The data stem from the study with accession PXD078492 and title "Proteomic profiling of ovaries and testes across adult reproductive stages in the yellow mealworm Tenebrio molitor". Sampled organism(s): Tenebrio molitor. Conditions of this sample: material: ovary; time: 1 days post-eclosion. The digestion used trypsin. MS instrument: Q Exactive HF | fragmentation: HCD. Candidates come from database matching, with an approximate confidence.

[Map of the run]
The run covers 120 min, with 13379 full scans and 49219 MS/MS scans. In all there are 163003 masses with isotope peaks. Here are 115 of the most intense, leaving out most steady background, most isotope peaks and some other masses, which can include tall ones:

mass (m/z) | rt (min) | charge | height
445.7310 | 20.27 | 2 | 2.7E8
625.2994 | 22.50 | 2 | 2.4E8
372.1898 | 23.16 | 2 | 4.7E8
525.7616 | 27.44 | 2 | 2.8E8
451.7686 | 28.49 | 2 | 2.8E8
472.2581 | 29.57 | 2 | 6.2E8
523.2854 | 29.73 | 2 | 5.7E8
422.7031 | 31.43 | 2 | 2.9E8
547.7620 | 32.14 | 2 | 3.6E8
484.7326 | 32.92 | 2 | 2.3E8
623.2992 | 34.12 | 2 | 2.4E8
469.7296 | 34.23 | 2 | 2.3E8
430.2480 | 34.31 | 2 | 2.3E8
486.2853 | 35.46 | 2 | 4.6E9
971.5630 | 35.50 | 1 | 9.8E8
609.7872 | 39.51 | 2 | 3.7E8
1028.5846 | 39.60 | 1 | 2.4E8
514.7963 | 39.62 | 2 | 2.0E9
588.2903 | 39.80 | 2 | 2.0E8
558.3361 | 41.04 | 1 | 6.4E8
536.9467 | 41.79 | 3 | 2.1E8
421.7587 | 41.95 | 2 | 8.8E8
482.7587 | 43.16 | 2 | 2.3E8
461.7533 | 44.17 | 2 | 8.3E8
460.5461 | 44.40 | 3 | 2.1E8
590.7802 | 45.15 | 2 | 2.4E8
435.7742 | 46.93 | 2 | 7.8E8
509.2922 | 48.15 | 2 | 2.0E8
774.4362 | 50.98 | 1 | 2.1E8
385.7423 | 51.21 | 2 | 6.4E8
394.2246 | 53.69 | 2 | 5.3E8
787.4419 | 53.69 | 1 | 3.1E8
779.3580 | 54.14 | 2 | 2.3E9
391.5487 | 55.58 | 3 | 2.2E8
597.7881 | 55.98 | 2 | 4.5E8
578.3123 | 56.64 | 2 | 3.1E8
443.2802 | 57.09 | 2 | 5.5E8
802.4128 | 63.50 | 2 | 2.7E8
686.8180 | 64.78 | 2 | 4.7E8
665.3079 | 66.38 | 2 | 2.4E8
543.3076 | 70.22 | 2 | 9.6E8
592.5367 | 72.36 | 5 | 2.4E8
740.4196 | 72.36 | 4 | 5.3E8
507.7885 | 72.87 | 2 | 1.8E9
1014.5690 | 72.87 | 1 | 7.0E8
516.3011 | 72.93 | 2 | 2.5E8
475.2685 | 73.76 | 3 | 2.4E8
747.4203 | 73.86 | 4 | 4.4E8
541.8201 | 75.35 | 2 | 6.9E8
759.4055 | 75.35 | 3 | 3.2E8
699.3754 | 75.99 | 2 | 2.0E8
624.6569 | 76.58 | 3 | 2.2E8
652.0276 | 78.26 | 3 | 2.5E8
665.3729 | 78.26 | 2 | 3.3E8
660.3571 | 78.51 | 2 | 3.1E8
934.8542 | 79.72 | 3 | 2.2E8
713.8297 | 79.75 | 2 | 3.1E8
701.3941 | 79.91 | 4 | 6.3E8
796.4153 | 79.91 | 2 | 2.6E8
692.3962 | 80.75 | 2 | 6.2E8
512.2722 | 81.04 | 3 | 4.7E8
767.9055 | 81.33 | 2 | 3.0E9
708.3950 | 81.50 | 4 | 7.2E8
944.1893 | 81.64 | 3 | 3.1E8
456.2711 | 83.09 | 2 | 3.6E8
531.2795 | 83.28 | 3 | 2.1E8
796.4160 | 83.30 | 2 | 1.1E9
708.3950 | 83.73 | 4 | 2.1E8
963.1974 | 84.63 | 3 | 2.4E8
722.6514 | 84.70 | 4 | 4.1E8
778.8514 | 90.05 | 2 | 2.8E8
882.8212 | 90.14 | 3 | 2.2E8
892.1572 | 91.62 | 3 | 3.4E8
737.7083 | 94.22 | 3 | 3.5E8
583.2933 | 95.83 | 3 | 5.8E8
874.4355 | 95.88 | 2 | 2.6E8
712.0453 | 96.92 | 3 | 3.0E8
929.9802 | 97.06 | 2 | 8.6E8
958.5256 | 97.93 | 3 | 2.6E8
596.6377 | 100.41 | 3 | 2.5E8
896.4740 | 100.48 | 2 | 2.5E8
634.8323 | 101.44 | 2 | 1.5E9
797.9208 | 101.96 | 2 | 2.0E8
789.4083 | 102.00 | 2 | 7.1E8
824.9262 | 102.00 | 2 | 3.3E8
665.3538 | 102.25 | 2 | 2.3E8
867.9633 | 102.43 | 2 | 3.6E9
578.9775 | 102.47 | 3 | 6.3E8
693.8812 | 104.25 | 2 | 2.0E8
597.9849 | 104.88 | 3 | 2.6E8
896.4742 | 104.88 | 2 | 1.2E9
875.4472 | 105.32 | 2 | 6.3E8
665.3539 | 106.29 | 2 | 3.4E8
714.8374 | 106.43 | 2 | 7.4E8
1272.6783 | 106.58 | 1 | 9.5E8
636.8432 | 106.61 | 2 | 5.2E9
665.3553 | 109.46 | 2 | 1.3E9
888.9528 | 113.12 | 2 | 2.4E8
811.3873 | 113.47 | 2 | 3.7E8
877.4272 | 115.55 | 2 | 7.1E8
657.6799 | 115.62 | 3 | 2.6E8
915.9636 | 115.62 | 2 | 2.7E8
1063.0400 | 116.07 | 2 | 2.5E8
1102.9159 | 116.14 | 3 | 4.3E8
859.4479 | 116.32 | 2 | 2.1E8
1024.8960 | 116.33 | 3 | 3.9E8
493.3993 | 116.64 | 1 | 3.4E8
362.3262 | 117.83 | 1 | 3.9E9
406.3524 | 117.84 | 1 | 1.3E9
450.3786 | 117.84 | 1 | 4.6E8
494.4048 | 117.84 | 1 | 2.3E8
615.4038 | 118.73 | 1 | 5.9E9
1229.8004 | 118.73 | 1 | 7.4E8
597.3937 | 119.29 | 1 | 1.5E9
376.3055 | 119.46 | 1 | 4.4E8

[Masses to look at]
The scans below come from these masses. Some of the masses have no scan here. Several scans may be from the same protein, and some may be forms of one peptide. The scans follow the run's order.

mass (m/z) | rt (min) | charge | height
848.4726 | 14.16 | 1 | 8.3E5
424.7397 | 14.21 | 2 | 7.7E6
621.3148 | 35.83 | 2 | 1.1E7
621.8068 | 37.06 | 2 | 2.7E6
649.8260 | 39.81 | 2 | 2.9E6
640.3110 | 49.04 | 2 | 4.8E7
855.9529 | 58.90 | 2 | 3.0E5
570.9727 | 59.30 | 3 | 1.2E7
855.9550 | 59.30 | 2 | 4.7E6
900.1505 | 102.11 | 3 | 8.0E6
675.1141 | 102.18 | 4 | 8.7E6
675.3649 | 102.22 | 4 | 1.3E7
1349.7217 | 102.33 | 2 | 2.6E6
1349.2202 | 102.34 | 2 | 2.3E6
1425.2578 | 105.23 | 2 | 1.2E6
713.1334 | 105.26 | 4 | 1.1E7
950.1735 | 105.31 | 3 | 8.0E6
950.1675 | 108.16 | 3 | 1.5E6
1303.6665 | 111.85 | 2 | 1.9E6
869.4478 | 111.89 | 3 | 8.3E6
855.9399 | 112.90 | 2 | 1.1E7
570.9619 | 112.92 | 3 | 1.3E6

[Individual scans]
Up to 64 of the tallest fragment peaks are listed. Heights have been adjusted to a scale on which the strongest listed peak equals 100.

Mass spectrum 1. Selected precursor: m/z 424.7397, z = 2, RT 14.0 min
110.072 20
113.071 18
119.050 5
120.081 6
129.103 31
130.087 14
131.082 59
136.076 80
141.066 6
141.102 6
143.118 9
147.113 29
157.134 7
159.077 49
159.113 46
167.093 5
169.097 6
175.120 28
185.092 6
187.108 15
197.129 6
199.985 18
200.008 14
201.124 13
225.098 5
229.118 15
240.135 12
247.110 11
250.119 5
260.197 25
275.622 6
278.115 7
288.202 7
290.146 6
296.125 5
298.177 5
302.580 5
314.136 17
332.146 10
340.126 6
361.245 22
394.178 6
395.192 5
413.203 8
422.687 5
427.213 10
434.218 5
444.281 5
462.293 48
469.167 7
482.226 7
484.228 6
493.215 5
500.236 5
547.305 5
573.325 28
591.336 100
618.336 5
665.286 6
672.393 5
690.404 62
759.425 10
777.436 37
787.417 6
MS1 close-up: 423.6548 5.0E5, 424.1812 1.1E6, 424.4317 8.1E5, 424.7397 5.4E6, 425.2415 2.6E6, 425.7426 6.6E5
Possible peptides:
1. ASVETTLK (0.99)
Ions assigned: 129.103 y1-18, 130.087 y1-17, 131.082 a2, 141.066 b2-18, 147.113 y1, 159.077 b2, 159.113 int. SV-28, 169.097 int. SV-18, 187.108 int. SV, 201.124 int. VE-28, 229.118 int. VE, 240.135 b3-18, 260.197 y2, 314.136 int. ETT-18, 332.146 int. ETT, 361.245 y3, 444.281 y4-18, 462.293 y4, 573.325 y5-18, 591.336 y5, 672.393 y6-18, 690.404 y6, 759.425 y7-18, 777.436 y7

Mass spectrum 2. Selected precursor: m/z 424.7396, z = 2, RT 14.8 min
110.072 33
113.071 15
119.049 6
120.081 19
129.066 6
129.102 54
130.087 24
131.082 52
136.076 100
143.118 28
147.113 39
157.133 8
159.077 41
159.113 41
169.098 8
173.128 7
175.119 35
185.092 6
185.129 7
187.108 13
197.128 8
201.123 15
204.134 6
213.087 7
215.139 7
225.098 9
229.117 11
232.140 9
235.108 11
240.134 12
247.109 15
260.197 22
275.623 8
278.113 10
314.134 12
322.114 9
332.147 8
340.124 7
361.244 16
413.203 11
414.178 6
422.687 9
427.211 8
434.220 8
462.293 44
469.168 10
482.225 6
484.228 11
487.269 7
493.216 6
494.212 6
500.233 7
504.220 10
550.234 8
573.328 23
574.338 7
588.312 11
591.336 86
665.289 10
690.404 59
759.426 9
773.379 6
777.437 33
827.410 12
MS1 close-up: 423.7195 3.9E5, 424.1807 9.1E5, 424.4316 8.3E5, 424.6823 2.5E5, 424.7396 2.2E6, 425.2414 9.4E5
Same precursor as scan 1. Recurring here: that scan's b2, y1, y2, y3, y4, y5, y6 and y7.
Possible peptides:
1. ASVETTLK (0.99)
Ions assigned: 129.102 y1-18, 130.087 y1-17, 131.082 a2, 147.113 y1, 159.077 b2, 240.134 b3-18, 260.197 y2, 314.134 int. ETT-18, 332.147 int. ETT, 361.244 y3, 462.293 y4, 573.328 y5-18, 591.336 y5, 690.404 y6, 759.426 y7-18, 777.437 y7

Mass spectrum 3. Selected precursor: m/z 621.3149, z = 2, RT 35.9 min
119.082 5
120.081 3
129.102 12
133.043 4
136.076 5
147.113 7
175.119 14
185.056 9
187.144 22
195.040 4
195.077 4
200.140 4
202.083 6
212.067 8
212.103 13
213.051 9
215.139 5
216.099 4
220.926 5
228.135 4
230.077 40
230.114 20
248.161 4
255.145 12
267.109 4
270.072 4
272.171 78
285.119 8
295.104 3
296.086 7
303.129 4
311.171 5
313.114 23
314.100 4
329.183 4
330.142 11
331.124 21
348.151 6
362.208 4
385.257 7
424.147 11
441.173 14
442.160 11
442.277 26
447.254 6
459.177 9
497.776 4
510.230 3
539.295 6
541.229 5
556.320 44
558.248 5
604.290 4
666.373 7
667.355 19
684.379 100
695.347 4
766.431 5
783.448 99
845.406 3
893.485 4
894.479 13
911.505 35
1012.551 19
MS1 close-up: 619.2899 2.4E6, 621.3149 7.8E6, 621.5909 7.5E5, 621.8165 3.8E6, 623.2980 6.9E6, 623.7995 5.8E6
Possible peptides:
1. DNTQVQNGLPR (0.99)
Ions assigned: 175.119 y1, 200.140 int. QV-28, 202.083 a2, 212.067 b2-18, 212.103 int. TQ-18, 213.051 b2-17, 216.099 int. NT, 228.135 int. QV, 230.077 b2, 230.114 int. TQ, 255.145 y2-17, 272.171 y2, 303.129 a3, 311.171 int. TQV-18, 313.114 b3-18, 314.100 b3-17, 329.183 int. TQV, 331.124 b3, 385.257 y3, 441.173 b4-18, 442.160 b4-17, 442.277 y4, 497.776 y9-18^2, 539.295 y5-17, 541.229 b5-17, 556.320 y5, 558.248 b5, 667.355 y6-17, 684.379 y6, 783.448 y7, 894.479 y8-17, 911.505 y8, 1012.551 y9

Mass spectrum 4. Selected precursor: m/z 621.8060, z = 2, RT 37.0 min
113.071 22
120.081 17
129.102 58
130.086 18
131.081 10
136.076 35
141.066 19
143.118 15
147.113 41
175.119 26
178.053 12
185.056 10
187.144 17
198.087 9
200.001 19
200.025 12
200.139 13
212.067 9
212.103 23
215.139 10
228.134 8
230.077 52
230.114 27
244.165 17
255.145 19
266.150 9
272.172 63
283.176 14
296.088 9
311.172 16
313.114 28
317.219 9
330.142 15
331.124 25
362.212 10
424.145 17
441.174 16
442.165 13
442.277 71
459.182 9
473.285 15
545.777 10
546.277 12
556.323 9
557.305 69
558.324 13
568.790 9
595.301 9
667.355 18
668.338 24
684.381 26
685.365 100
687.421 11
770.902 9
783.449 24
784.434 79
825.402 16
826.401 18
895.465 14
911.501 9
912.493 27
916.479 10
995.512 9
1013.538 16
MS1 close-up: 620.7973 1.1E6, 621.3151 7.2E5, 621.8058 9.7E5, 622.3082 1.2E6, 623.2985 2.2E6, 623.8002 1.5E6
Against scan 3, the neutral mass is about 0.98 Da heavier. Recurring here: that scan's b2, b3, y1, y2 and y4. Shifted by that mass: scan 3's y5 to 557.305, y6 to 685.365, y7 to 784.434, y8 to 912.493, y9 to 1013.538.
Possible peptides:
1. DNTQVQN[Deamidated]GLPR (0.99)
Ions assigned: 175.119 y1, 200.139 int. QV-28, 212.067 b2-18, 212.103 int. TQ-18, 228.134 int. QV, 230.077 b2, 230.114 int. TQ, 255.145 y2-17, 272.172 y2, 313.114 b3-18, 331.124 b3, 441.174 b4-18, 442.277 y4, 459.182 b4, 557.305 y5, 668.338 y6-17, 685.365 y6, 784.434 y7, 895.465 y8-17, 912.493 y8, 1013.538 y9

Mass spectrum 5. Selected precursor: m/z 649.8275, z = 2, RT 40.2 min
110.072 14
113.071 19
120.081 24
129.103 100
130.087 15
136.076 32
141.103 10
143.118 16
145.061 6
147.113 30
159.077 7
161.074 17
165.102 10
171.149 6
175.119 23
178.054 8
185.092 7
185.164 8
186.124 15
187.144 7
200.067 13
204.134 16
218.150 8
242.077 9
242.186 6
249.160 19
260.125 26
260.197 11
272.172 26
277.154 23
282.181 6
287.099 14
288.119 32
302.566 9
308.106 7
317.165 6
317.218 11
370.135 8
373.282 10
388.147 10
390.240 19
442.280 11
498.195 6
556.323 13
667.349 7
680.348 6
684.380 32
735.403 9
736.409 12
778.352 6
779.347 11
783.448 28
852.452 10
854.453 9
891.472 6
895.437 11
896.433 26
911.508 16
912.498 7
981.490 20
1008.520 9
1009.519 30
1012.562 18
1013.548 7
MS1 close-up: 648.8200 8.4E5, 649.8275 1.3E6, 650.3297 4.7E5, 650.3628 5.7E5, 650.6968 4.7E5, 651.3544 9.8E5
Against scan 3, the neutral mass is about 57.03 Da heavier. Recurring here: scan 3's y1, y2, y4, y5, y6, y7, y8 and y9. Shifted by that mass: that scan's b2 to 287.099, b3 to 388.147.
Possible peptides:
1. [Carbamidomethyl]-DNTQVQNGLPR (0.65)
2. D[Carbamidomethyl]NTQVQNGLPR (0.10)
3. anything else (0.25)
The fragments leave the site open.
Ions assigned for the first candidate: 145.061 a1, 175.119 y1, 272.172 y2, 287.099 b2, 370.135 b3-18, 388.147 b3, 442.280 y4, 498.195 b4-18, 556.323 y5, 667.349 y6-17, 684.380 y6, 783.448 y7, 911.508 y8, 1012.562 y9

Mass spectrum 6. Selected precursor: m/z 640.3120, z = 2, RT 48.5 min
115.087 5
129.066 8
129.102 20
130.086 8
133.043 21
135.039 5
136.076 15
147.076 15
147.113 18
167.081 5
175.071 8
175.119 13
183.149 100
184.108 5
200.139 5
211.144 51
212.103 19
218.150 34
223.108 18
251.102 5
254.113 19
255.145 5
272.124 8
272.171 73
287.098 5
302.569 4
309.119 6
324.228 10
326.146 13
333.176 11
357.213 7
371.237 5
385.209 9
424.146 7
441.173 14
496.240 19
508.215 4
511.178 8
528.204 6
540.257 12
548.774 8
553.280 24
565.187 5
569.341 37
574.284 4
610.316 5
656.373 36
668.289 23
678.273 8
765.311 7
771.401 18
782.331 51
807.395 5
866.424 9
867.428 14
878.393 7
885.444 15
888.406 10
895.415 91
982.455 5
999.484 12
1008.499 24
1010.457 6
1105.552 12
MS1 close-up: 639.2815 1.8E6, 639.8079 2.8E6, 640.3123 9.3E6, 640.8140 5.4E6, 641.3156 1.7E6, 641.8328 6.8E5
Possible peptides:
1. SSPILNGDYDAK (0.99)
Ions assigned: 129.102 y1-18, 130.086 y1-17, 136.076 imm(Y), 147.076 a2, 147.113 y1, 175.071 b2, 200.139 y2-18, 218.150 y2, 254.113 b3-18, 272.124 b3, 287.098 int. NGD, 324.228 int. PIL, 333.176 y3, 357.213 a4, 385.209 b4, 496.240 y4, 553.280 y10^2, 610.316 int. PILNGD, 668.289 y6, 765.311 y7-17, 782.331 y7, 878.393 y8-17, 895.415 y8, 1008.499 y9, 1105.552 y10

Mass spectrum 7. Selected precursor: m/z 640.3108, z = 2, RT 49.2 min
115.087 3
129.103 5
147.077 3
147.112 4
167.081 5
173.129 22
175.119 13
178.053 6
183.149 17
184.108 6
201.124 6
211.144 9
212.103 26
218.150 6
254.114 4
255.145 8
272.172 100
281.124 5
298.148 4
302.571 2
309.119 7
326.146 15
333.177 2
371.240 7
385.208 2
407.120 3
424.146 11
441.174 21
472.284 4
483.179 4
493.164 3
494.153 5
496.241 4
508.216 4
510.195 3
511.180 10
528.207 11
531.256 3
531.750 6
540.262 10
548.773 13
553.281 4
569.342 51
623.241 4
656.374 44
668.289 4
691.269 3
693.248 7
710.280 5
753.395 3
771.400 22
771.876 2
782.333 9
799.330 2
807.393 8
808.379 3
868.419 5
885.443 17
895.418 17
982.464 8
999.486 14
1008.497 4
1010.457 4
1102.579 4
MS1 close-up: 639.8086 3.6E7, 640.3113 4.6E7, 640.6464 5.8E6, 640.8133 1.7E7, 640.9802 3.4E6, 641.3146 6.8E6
The same precursor as scan 6. Recurring here: scan 6's y2, y3, y4, y6, y7, y8, y9 and y10^2.
Possible peptides:
1. SSPILNGDYDAK (0.90)
Ions assigned: 129.103 y1-18, 147.077 a2, 147.112 y1, 201.124 y2-17, 218.150 y2, 254.114 b3-18, 333.177 y3, 385.208 b4, 496.241 y4, 553.281 y10^2, 668.289 y6, 782.333 y7, 895.418 y8, 1008.497 y9

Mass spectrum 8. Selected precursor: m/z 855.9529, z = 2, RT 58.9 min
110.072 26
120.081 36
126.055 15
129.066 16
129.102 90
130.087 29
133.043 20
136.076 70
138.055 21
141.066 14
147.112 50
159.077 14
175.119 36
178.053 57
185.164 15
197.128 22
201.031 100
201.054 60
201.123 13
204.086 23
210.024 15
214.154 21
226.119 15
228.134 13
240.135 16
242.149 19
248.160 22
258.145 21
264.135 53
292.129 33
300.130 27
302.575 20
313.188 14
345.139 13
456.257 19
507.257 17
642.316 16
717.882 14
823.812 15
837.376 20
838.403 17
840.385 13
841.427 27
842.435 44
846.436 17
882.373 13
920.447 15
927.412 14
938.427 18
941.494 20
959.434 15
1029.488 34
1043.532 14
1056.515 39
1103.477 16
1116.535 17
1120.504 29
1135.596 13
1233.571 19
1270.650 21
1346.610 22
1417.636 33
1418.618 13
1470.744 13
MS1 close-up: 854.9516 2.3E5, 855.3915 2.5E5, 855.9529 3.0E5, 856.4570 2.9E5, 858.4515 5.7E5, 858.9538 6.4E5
Possible peptides:
1. QLAQTIDVTVGEHTAK (0.99)
Ions assigned: 110.072 imm(H), 129.102 y1-18, 130.087 y1-17, 147.112 y1, 201.123 y2-17, 214.154 a2, 240.135 int. TVG-18, 242.149 b2, 258.145 int. TVG, 313.188 b3, 456.257 y4, 642.316 y6, 842.435 y8, 941.494 y9, 1056.515 y10, 1270.650 y12

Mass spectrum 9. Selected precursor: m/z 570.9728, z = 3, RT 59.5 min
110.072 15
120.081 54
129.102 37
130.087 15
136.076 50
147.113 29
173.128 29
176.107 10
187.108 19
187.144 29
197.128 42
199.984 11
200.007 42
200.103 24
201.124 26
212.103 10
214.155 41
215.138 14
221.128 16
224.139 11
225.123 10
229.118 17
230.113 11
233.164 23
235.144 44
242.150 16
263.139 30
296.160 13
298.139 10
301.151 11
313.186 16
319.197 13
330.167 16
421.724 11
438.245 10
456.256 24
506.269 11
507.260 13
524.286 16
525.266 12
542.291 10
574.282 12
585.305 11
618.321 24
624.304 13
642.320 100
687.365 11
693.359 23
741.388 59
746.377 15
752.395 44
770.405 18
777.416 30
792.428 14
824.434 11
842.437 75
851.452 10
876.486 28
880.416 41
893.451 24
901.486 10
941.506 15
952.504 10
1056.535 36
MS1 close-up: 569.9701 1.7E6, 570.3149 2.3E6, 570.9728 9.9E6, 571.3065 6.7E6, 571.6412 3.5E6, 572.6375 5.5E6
Same neutral mass as scan 8, in a different charge state. Shared peaks include scan 8's b2, b3, y1, y4, y6, y8, y9 and y10.
Possible peptides:
1. QLAQTIDVTVGEHTAK (0.99)
Ions assigned: 110.072 imm(H), 129.102 y1-18, 130.087 y1-17, 147.113 y1, 187.144 int. TI-28, 197.128 int. TI-18, 200.103 int. AQ, 201.124 y2-17, 212.103 int. QT-18, 214.155 a2, 215.138 int. TI, 224.139 b2-18, 225.123 b2-17, 229.118 int. ID, 230.113 int. QT, 242.150 b2, 296.160 b3-17, 301.151 int. AQT, 313.186 b3, 319.197 y3, 330.167 int. TID, 421.724 y8^2, 438.245 y4-18, 456.256 y4, 524.286 b5-18, 525.266 b5-17, 542.291 b5, 585.305 y5, 624.304 y6-18, 642.320 y6, 741.388 y7, 752.395 b7-18, 770.405 b7, 842.437 y8, 941.506 y9, 952.504 b9-18, 1056.535 y10

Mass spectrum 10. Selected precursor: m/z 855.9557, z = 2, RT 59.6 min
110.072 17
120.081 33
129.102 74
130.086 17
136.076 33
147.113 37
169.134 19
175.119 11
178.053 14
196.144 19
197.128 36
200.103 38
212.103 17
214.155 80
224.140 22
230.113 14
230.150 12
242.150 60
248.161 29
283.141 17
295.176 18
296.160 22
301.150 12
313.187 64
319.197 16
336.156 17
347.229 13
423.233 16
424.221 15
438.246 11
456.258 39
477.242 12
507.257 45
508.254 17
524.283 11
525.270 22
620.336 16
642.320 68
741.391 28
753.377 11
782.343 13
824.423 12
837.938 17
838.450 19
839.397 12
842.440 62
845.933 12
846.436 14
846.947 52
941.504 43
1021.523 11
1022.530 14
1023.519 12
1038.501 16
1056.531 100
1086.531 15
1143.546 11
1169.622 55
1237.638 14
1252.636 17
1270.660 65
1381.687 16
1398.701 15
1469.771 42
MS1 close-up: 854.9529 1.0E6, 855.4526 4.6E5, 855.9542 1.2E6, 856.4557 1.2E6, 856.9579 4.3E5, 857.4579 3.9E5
Same neutral mass as scan 9, at another charge and at about the same time. Recurring here: scan 9's y1, y3, y4, y6, y7, y8, y9 and y10.
Possible peptides:
1. QLAQTIDVTVGEHTAK (0.98)
Ions assigned: 110.072 imm(H), 129.102 y1-18, 130.086 y1-17, 147.113 y1, 200.103 int. AQ, 212.103 int. QT-18, 214.155 a2, 224.140 b2-18, 230.113 int. QT, 242.150 b2, 283.141 int. AQT-18, 295.176 b3-18, 296.160 b3-17, 301.150 int. AQT, 313.187 b3, 319.197 y3, 423.233 b4-18, 424.221 b4-17, 438.246 y4-18, 456.258 y4, 524.283 b5-18, 525.270 b5-17, 642.320 y6, 741.391 y7, 753.377 b7-17, 824.423 y8-18, 842.440 y8, 846.947 prec-18^2, 941.504 y9, 1056.531 y10, 1169.622 y11, 1237.638 b12-18, 1270.660 y12, 1381.687 y13-17, 1469.771 y14

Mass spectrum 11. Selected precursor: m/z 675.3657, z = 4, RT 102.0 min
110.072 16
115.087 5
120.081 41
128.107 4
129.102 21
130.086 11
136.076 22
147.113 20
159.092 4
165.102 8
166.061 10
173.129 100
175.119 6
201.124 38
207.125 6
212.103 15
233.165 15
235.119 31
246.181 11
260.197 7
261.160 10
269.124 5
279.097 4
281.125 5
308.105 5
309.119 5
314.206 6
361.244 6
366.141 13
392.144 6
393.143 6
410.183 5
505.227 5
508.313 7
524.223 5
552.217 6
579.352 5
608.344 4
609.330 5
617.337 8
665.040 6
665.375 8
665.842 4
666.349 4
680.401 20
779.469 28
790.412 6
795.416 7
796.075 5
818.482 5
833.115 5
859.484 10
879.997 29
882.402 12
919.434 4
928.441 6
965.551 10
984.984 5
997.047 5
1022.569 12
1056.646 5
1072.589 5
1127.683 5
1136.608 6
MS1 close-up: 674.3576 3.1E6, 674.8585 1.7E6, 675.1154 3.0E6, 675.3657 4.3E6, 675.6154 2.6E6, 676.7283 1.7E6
Possible peptides:
1. SIIFEDPHPVNSPHANVNSILAVVK at M+1 (0.90)
Ions assigned: 110.072 imm(H), 120.081 imm(F), 129.102 y1-18, 130.086 y1-17, 147.113 y1, 173.129 y3^2, 201.124 b2, 207.125 int. PH-28, 233.165 int. IF-28, 235.119 int. PH, 246.181 y2, 261.160 int. IF, 314.206 b3, 392.144 int. FED, 505.227 int. IFED, 665.040 y19^3, 665.375 y19^3 iso1, 795.416 y22^3, 833.115 y23^3, 879.997 y17^2, 984.984 b18^2, 997.047 y19^2, 1056.646 y10, 1127.683 y11

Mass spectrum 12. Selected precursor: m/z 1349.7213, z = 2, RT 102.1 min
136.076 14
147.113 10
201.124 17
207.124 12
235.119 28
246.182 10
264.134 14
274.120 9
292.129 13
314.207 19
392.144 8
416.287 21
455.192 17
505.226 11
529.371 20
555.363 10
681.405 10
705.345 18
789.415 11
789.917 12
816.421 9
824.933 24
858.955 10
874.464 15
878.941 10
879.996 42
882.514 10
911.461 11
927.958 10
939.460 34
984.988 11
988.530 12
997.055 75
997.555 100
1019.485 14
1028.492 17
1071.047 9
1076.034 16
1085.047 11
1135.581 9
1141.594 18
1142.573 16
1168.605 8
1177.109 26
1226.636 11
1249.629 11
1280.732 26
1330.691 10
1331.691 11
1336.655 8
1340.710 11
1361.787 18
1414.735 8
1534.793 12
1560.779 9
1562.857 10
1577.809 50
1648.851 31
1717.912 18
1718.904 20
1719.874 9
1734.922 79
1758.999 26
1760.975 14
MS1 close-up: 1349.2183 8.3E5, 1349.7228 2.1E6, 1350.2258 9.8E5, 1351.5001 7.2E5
Possible peptides:
1. SIIFEDPHPVNSPHANVNSILAVVK at M+1 (0.99)
Ions assigned: 147.113 y1, 201.124 b2, 207.124 int. PH-28, 235.119 int. PH, 246.182 y2, 314.207 b3, 392.144 int. FED, 416.287 y4, 505.226 int. IFED, 529.371 y5, 681.405 y13^2, 705.345 b6, 879.996 y17^2, 911.461 a8, 927.958 b17^2, 939.460 b8, 984.988 b18^2, 988.530 y19-17^2, 997.055 y19^2, 997.555 y19^2 iso1, 1019.485 b19-18^2, 1028.492 b19^2, 1076.034 b20-18^2, 1085.047 b20^2, 1135.581 b10, 1141.594 b21^2, 1177.109 b22^2, 1226.636 b23^2, 1249.629 b11, 1336.655 b12, 1340.710 prec-17^2, 1361.787 y13, 1562.857 y15, 1758.999 y17

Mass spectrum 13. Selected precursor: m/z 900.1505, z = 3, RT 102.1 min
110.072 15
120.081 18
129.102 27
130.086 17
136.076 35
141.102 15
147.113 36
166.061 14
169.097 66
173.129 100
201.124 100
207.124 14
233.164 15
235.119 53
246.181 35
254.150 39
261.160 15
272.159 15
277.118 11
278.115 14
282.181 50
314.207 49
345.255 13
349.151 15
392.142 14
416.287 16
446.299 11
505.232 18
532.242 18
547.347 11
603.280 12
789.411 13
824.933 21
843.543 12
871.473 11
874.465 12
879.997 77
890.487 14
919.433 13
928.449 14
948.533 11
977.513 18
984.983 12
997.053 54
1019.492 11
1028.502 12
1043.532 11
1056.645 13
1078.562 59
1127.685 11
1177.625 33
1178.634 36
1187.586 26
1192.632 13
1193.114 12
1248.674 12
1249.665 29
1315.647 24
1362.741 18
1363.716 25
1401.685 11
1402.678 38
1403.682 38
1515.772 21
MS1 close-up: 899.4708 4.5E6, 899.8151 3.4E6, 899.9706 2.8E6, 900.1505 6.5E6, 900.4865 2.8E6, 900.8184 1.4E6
Possible peptides:
1. SIIFEDPHPVNSPHANVNSILAVVK at M+1 (0.99)
Ions assigned: 110.072 imm(H), 120.081 imm(F), 129.102 y1-18, 130.086 y1-17, 147.113 y1, 173.129 y3^2, 201.124 b2, 207.124 int. PH-28, 233.164 int. IF-28, 235.119 int. PH, 246.181 y2, 261.160 int. IF, 277.118 int. FE, 314.207 b3, 392.142 int. FED, 416.287 y4, 505.232 int. IFED, 879.997 y17^2, 948.533 y18^2, 984.983 b18^2, 997.053 y19^2, 1019.492 b19-18^2, 1028.502 b19^2, 1056.645 y10, 1127.685 y11, 1192.632 y22^2

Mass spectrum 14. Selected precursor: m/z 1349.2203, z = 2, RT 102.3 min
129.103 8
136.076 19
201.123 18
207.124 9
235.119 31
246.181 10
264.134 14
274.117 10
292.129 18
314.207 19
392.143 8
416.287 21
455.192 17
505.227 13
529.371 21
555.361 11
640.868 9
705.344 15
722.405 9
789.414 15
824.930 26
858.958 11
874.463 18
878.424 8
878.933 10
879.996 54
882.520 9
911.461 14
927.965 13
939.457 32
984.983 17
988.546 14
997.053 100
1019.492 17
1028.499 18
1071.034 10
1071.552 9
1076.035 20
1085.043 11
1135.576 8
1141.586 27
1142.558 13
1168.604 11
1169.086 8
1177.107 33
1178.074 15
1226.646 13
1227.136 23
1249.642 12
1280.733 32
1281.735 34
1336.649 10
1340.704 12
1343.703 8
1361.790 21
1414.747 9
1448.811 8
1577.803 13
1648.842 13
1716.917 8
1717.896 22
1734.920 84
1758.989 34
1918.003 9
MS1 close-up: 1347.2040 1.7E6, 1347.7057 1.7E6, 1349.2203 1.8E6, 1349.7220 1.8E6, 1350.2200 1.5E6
Possible peptides:
1. SIIFEDPHPVNSPHANVNSILAVVK (0.99)
Ions assigned: 129.103 y1-18, 201.123 b2, 207.124 int. PH-28, 235.119 int. PH, 246.181 y2, 314.207 b3, 392.143 int. FED, 416.287 y4, 505.227 int. IFED, 529.371 y5, 705.344 b6, 878.424 b16^2, 878.933 b16^2 iso1, 879.996 y17^2, 911.461 a8, 927.965 b17^2, 939.457 b8, 984.983 b18^2, 988.546 y19-17^2, 997.053 y19^2, 1019.492 b19-18^2, 1028.499 b19^2, 1076.035 b20-18^2, 1085.043 b20^2, 1135.576 b10, 1141.586 b21^2, 1177.107 b22^2, 1226.646 b23^2, 1336.649 b12, 1340.704 prec-17^2, 1361.790 y13, 1448.811 y14, 1758.989 y17

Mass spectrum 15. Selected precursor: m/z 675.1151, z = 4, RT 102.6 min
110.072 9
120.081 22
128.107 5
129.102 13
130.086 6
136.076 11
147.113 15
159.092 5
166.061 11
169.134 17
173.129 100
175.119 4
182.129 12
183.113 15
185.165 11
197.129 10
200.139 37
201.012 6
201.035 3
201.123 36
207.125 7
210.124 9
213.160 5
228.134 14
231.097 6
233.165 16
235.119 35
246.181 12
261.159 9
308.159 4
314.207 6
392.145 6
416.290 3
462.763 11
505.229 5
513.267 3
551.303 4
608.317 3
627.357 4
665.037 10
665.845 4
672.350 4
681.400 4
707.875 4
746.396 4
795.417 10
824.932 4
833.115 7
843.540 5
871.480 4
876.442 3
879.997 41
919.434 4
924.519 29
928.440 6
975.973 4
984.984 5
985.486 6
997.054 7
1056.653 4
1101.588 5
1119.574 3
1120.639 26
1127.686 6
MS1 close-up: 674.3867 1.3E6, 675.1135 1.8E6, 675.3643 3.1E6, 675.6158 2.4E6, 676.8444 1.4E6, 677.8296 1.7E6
Same neutral mass as scan 14, in a different charge state and at about the same time. The peaks in common include scan 14's b2, b3, b18^2, y2, y4, y17^2 and y19^2.
Possible peptides:
1. SIIFEDPHPVNSPHANVNSILAVVK (0.99)
Ions assigned: 110.072 imm(H), 120.081 imm(F), 129.102 y1-18, 130.086 y1-17, 147.113 y1, 169.134 int. PV-28, 173.129 y3^2, 183.113 b2-18, 197.129 int. PV, 201.123 b2, 207.125 int. PH-28, 233.165 int. IF-28, 235.119 int. PH, 246.181 y2, 261.159 int. IF, 314.207 b3, 392.145 int. FED, 416.290 y4, 505.229 int. IFED, 665.037 y19^3, 681.400 y13^2, 746.396 y21^3, 795.417 y22^3, 833.115 y23^3, 843.540 y8, 871.480 y17-17^2, 879.997 y17^2, 975.973 b18-18^2, 984.984 b18^2, 985.486 b18^2 iso1, 997.054 y19^2, 1056.653 y10, 1127.686 y11

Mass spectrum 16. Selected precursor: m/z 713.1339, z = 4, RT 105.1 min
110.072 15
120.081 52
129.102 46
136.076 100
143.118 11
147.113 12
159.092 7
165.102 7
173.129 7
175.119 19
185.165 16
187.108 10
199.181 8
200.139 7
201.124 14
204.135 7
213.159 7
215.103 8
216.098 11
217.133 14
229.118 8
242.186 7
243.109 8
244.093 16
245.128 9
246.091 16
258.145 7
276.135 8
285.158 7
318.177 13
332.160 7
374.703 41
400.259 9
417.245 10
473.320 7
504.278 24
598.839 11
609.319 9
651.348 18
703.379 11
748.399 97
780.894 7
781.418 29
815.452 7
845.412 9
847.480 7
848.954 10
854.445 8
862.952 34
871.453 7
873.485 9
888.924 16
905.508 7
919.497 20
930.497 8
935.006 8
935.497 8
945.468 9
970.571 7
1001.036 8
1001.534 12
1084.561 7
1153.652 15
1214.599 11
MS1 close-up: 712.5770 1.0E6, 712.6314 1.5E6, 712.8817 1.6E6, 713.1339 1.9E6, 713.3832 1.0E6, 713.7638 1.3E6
Possible peptides:
1. IKNGILDQATIHEQYLYVPFSVGNK at M+2 (0.90)
Ions assigned: 110.072 imm(H), 120.081 imm(F), 129.102 y1-18, 136.076 imm(Y), 147.113 y1, 187.108 int. SV, 201.124 int. LD-28, 216.098 int. DQ-28, 217.133 int. PF-28, 229.118 int. LD, 242.186 b2, 244.093 int. DQ, 245.128 int. PF, 285.158 int. NGI, 318.177 y3, 332.160 int. PFS, 374.703 y7^2, 417.245 y4, 504.278 y5, 651.348 y6, 748.399 y7, 781.418 b14^2, 854.445 b15-17^2, 862.952 b15^2, 919.497 b16^2, 1001.036 b17^2, 1001.534 b17^2 iso1

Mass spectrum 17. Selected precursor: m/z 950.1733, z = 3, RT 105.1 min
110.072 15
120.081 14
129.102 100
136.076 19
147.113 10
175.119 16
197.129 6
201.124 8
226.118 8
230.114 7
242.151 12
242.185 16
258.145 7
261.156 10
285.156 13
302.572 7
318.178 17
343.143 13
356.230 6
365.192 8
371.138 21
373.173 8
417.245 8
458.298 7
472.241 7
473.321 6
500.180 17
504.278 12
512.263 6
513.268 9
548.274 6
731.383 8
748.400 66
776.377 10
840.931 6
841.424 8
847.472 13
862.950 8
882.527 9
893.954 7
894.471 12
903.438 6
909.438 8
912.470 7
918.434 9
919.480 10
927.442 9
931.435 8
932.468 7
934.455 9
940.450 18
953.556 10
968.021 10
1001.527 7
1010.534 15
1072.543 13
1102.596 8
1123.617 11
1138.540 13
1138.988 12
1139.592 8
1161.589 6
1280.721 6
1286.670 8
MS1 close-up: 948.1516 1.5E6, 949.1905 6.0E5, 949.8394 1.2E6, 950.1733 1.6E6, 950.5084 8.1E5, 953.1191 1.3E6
Possible peptides:
1. IKNGILDQATIHEQYLYVPFSVGNK at M+1 (0.99)
Ions assigned: 110.072 imm(H), 120.081 imm(F), 129.102 y1-18, 136.076 imm(Y), 147.113 y1, 242.185 b2, 261.156 y2, 285.156 int. NGI, 318.178 y3, 356.230 b3, 417.245 y4, 504.278 y5, 731.383 y7-17, 748.400 y7, 840.931 y14^2, 847.472 y8, 862.950 b15^2, 919.480 b16^2, 953.556 b9, 1010.534 y9, 1123.617 y10, 1161.589 y20^2, 1286.670 y11

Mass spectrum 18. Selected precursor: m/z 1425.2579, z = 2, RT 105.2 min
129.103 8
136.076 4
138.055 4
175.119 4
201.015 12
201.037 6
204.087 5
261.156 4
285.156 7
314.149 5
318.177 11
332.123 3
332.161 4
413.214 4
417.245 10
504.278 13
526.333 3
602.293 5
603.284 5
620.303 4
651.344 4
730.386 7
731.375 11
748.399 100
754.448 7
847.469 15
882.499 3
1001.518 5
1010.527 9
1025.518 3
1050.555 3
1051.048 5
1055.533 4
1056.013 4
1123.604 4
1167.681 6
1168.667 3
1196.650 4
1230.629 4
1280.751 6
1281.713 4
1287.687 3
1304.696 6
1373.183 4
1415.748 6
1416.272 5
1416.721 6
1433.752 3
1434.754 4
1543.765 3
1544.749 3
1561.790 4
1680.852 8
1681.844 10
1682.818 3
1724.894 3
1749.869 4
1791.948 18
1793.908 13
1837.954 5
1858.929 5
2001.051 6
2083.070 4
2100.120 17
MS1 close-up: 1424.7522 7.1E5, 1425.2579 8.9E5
Possible peptides:
1. IKNGILDQATIHEQYLYVPFSVGNK at M+2 (0.99)
Ions assigned: 129.103 y1-18, 136.076 imm(Y), 261.156 y2, 285.156 int. NGI, 314.149 int. PFS-18, 318.177 y3, 332.161 int. PFS, 417.245 y4, 504.278 y5, 526.333 b5, 602.293 int. PFSVGN, 651.344 y6, 730.386 y7-18, 731.375 y7-17, 748.399 y7, 754.448 b7, 847.469 y8, 882.499 b8, 1010.527 y9, 1050.555 b18^2, 1051.048 b18^2 iso1, 1123.604 y10, 1167.681 b11, 1287.687 b12-17, 1415.748 prec-17^2, 1416.721 b13-17, 1433.752 b13, 1434.754 b13 iso1, 1543.765 y13, 1680.852 y14, 1681.844 y14 iso1, 1724.894 b15, 1793.908 y15, 1837.954 b16, 2001.051 b17, 2083.070 b18-17, 2100.120 b18

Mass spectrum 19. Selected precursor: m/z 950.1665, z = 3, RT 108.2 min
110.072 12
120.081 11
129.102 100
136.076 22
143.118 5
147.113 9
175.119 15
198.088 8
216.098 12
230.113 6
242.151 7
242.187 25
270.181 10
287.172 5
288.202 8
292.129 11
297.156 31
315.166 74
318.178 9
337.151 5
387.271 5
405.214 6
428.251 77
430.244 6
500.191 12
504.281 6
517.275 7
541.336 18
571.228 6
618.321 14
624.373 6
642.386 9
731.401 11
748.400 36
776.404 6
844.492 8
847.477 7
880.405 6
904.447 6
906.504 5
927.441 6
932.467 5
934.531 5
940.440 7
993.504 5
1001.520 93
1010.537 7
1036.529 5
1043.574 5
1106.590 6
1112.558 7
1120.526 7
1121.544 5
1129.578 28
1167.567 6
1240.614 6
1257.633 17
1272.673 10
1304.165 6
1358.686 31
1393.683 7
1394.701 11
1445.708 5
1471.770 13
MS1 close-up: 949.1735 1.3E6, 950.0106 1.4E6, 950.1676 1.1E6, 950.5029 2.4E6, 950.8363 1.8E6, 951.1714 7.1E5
Possible peptides:
1. IKN[Deamidated]GILDQATIHEQYLYVPFSVGNK (0.65)
2. IKNGILDQATIHEQ[Deamidated]YLYVPFSVGNK (0.05)
3. anything else (0.30)
The fragments leave the site open.
Ions assigned for the first candidate: 110.072 imm(H), 120.081 imm(F), 129.102 y1-18, 136.076 imm(Y), 147.113 y1, 242.187 b2, 318.178 y3, 405.214 int. QYL, 504.281 y5, 748.400 y7, 847.477 y8, 993.504 y9-17, 1001.520 b17^2, 1010.537 y9, 1106.590 y10-17, 1304.165 y23^2

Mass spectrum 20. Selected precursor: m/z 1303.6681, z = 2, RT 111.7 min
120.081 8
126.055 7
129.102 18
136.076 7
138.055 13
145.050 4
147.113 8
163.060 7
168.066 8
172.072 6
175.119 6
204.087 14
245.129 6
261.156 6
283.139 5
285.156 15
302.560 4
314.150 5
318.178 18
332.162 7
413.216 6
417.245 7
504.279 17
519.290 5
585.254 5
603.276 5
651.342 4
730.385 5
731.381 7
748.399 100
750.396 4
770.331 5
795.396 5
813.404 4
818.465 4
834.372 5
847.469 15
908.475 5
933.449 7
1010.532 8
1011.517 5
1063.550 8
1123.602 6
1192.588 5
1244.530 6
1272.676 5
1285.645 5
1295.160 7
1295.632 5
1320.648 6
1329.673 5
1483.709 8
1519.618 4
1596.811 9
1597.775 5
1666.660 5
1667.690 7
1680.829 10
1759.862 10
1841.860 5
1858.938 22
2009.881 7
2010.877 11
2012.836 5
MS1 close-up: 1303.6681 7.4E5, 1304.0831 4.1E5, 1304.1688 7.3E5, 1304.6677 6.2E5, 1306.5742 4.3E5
Possible peptides:
1. NGILDQATIHEQYLYVPFSVGNK (0.99)
Ions assigned: 120.081 imm(F), 129.102 y1-18, 136.076 imm(Y), 147.113 y1, 172.072 b2, 245.129 int. PF, 261.156 y2, 285.156 b3, 314.150 int. PFS-18, 318.178 y3, 332.162 int. PFS, 417.245 y4, 504.279 y5, 651.342 y6, 730.385 y7-18, 731.381 y7-17, 748.399 y7, 795.396 b8-18, 813.404 b8, 847.469 y8, 908.475 b9-18, 1010.532 y9, 1063.550 b10, 1123.602 y10, 1192.588 b11, 1295.160 prec-17^2, 1320.648 b12, 1483.709 b13, 1596.811 b14, 1680.829 y14, 1759.862 b15, 1858.938 b16

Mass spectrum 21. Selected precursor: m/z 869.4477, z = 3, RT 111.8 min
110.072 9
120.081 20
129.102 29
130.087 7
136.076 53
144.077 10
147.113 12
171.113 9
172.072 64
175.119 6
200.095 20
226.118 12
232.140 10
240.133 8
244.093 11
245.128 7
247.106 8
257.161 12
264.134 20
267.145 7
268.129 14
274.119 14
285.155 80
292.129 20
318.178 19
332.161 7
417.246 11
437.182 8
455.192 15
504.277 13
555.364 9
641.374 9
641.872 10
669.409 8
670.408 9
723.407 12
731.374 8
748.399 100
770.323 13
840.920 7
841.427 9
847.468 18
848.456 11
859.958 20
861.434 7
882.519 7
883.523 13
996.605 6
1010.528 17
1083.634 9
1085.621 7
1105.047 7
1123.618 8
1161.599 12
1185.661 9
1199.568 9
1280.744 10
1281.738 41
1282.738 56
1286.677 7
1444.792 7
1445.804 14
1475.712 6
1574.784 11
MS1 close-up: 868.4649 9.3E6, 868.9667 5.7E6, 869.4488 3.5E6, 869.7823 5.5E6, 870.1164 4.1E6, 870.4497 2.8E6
The same neutral mass as scan 20, at another charge and at about the same time. The peaks in common include scan 20's y1, y3, y4, y5, y7, y8, y9 and y10.
Possible peptides:
1. NGILDQATIHEQYLYVPFSVGNK (0.99)
Ions assigned: 110.072 imm(H), 120.081 imm(F), 129.102 y1-18, 130.087 y1-17, 136.076 imm(Y), 144.077 a2, 147.113 y1, 171.113 int. GI, 172.072 b2, 244.093 int. DQ, 245.128 int. PF, 257.161 a3, 264.134 int. QY-28, 267.145 b3-18, 268.129 b3-17, 285.155 b3, 292.129 int. QY, 318.178 y3, 332.161 int. PFS, 417.246 y4, 504.277 y5, 731.374 y7-17, 748.399 y7, 840.920 y14^2, 841.427 y14^2 iso1, 847.468 y8, 1010.528 y9, 1105.047 y19^2, 1123.618 y10, 1161.599 y20^2, 1286.677 y11

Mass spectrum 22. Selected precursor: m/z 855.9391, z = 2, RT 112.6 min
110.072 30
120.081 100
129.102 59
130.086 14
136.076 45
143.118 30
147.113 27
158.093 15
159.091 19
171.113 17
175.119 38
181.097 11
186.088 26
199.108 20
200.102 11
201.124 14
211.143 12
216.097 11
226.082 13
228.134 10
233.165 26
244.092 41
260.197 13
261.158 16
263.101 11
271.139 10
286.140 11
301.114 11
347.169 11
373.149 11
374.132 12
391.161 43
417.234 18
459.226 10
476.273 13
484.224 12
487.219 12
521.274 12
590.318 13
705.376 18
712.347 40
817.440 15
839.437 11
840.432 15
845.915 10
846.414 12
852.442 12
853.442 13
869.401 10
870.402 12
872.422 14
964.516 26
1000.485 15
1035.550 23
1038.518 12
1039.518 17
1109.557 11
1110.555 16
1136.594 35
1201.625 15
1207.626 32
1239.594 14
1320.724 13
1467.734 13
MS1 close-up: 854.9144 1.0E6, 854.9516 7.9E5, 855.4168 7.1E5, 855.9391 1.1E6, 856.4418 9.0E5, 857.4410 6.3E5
Possible peptides:
1. QDFLATAFNLNSEIK (0.99)
Ions assigned: 120.081 imm(F), 129.102 y1-18, 130.086 y1-17, 147.113 y1, 216.097 a2, 226.082 b2-18, 244.092 b2, 260.197 y2, 373.149 b3-18, 374.132 b3-17, 391.161 b3, 476.273 y4, 487.219 b4-17, 590.318 y5, 817.440 y7, 964.516 y8, 1035.550 y9, 1136.594 y10, 1207.626 y11, 1320.724 y12

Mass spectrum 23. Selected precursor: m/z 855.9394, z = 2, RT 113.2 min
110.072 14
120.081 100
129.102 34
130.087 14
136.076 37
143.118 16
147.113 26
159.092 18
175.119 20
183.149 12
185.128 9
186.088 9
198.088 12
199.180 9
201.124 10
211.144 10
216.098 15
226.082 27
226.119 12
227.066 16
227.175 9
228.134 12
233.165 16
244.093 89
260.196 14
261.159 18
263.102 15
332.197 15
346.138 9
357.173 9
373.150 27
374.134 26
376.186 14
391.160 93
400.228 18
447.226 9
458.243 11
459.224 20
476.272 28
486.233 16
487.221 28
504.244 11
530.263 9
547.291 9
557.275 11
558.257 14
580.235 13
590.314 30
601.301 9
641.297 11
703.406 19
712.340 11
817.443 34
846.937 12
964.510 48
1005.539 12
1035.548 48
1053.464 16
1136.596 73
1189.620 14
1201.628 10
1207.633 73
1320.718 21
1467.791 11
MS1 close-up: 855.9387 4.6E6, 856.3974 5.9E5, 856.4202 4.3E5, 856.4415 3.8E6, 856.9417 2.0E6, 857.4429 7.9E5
Same precursor as scan 22. Recurring here: scan 22's y4, y5, y7, y8, y9, y10, y11 and y12.
Possible peptides:
1. QDFLATAFNLNSEIK (0.99)
Ions assigned: 120.081 imm(F), 129.102 y1-18, 130.087 y1-17, 147.113 y1, 185.128 int. LA, 216.098 a2, 226.082 b2-18, 227.066 b2-17, 228.134 int. NL, 233.165 int. FL-28, 244.093 b2, 260.196 y2, 261.159 int. FL, 263.102 int. DF, 332.197 int. FLA, 373.150 b3-18, 374.134 b3-17, 376.186 int. DFL, 391.160 b3, 447.226 int. DFLA, 476.272 y4, 486.233 b4-18, 487.221 b4-17, 504.244 b4, 557.275 b5-18, 558.257 b5-17, 590.314 y5, 703.406 y6, 817.443 y7, 846.937 prec-18^2, 964.510 y8, 1035.548 y9, 1136.596 y10, 1189.620 y11-18, 1207.633 y11, 1320.718 y12, 1467.791 y13

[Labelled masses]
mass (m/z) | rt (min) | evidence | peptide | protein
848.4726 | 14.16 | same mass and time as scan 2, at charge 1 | ASVETTLK | Apolipophorin (A0A8J6LD42)
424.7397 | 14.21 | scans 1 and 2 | ASVETTLK | Apolipophorin (A0A8J6LD42)
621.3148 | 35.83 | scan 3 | DNTQVQNGLPR | Apolipophorin (A0A8J6LD42)
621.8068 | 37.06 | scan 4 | DNTQVQN[Deamidated]GLPR | Apolipophorin (A0A8J6LD42)
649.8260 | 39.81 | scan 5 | [Carbamidomethyl]-DNTQVQNGLPR (uncertain) | Apolipophorin (A0A8J6LD42), if the peptide is right
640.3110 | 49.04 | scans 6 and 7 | SSPILNGDYDAK | Apolipophorin (A0A8J6LD42)
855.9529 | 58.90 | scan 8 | QLAQTIDVTVGEHTAK | Apolipophorin (A0A8J6LD42)
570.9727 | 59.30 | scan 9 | QLAQTIDVTVGEHTAK | Apolipophorin (A0A8J6LD42)
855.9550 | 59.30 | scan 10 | QLAQTIDVTVGEHTAK | Apolipophorin (A0A8J6LD42)
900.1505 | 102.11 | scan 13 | SIIFEDPHPVNSPHANVNSILAVVK at M+1 | Apolipophorin (A0A8J6LD42)
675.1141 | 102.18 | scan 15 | SIIFEDPHPVNSPHANVNSILAVVK | Apolipophorin (A0A8J6LD42)
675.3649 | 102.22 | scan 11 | SIIFEDPHPVNSPHANVNSILAVVK at M+1 | Apolipophorin (A0A8J6LD42)
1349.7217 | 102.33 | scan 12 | SIIFEDPHPVNSPHANVNSILAVVK at M+1 | Apolipophorin (A0A8J6LD42)
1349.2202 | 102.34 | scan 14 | SIIFEDPHPVNSPHANVNSILAVVK | Apolipophorin (A0A8J6LD42)
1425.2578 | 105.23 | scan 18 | IKNGILDQATIHEQYLYVPFSVGNK at M+2 | Apolipophorin (A0A8J6LD42)
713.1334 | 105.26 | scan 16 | IKNGILDQATIHEQYLYVPFSVGNK at M+2 | Apolipophorin (A0A8J6LD42)
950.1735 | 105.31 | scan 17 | IKNGILDQATIHEQYLYVPFSVGNK at M+1 | Apolipophorin (A0A8J6LD42)
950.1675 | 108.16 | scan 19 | IKN[Deamidated]GILDQATIHEQYLYVPFSVGNK (uncertain) | Apolipophorin (A0A8J6LD42), if the peptide is right
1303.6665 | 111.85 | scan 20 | NGILDQATIHEQYLYVPFSVGNK | Apolipophorin (A0A8J6LD42)
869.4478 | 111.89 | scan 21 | NGILDQATIHEQYLYVPFSVGNK | Apolipophorin (A0A8J6LD42)
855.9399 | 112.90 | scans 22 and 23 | QDFLATAFNLNSEIK | Apolipophorin (A0A8J6LD42)
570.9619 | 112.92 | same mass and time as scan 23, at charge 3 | QDFLATAFNLNSEIK | Apolipophorin (A0A8J6LD42)

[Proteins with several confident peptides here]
- Scans 1, 2, 3, 4, 6, 7, 8, 9, 10, 11, 12, 13, 14, 15, 16, 17, 18, 20, 21, 22 and 23: 8 peptides of Apolipophorin (GEV33_014302, A0A8J6LD42). These scans cover residues 194-220, 223-247, 251-258 and 265-316 of its 3355 residues. Scans 5 and 19 may belong here too.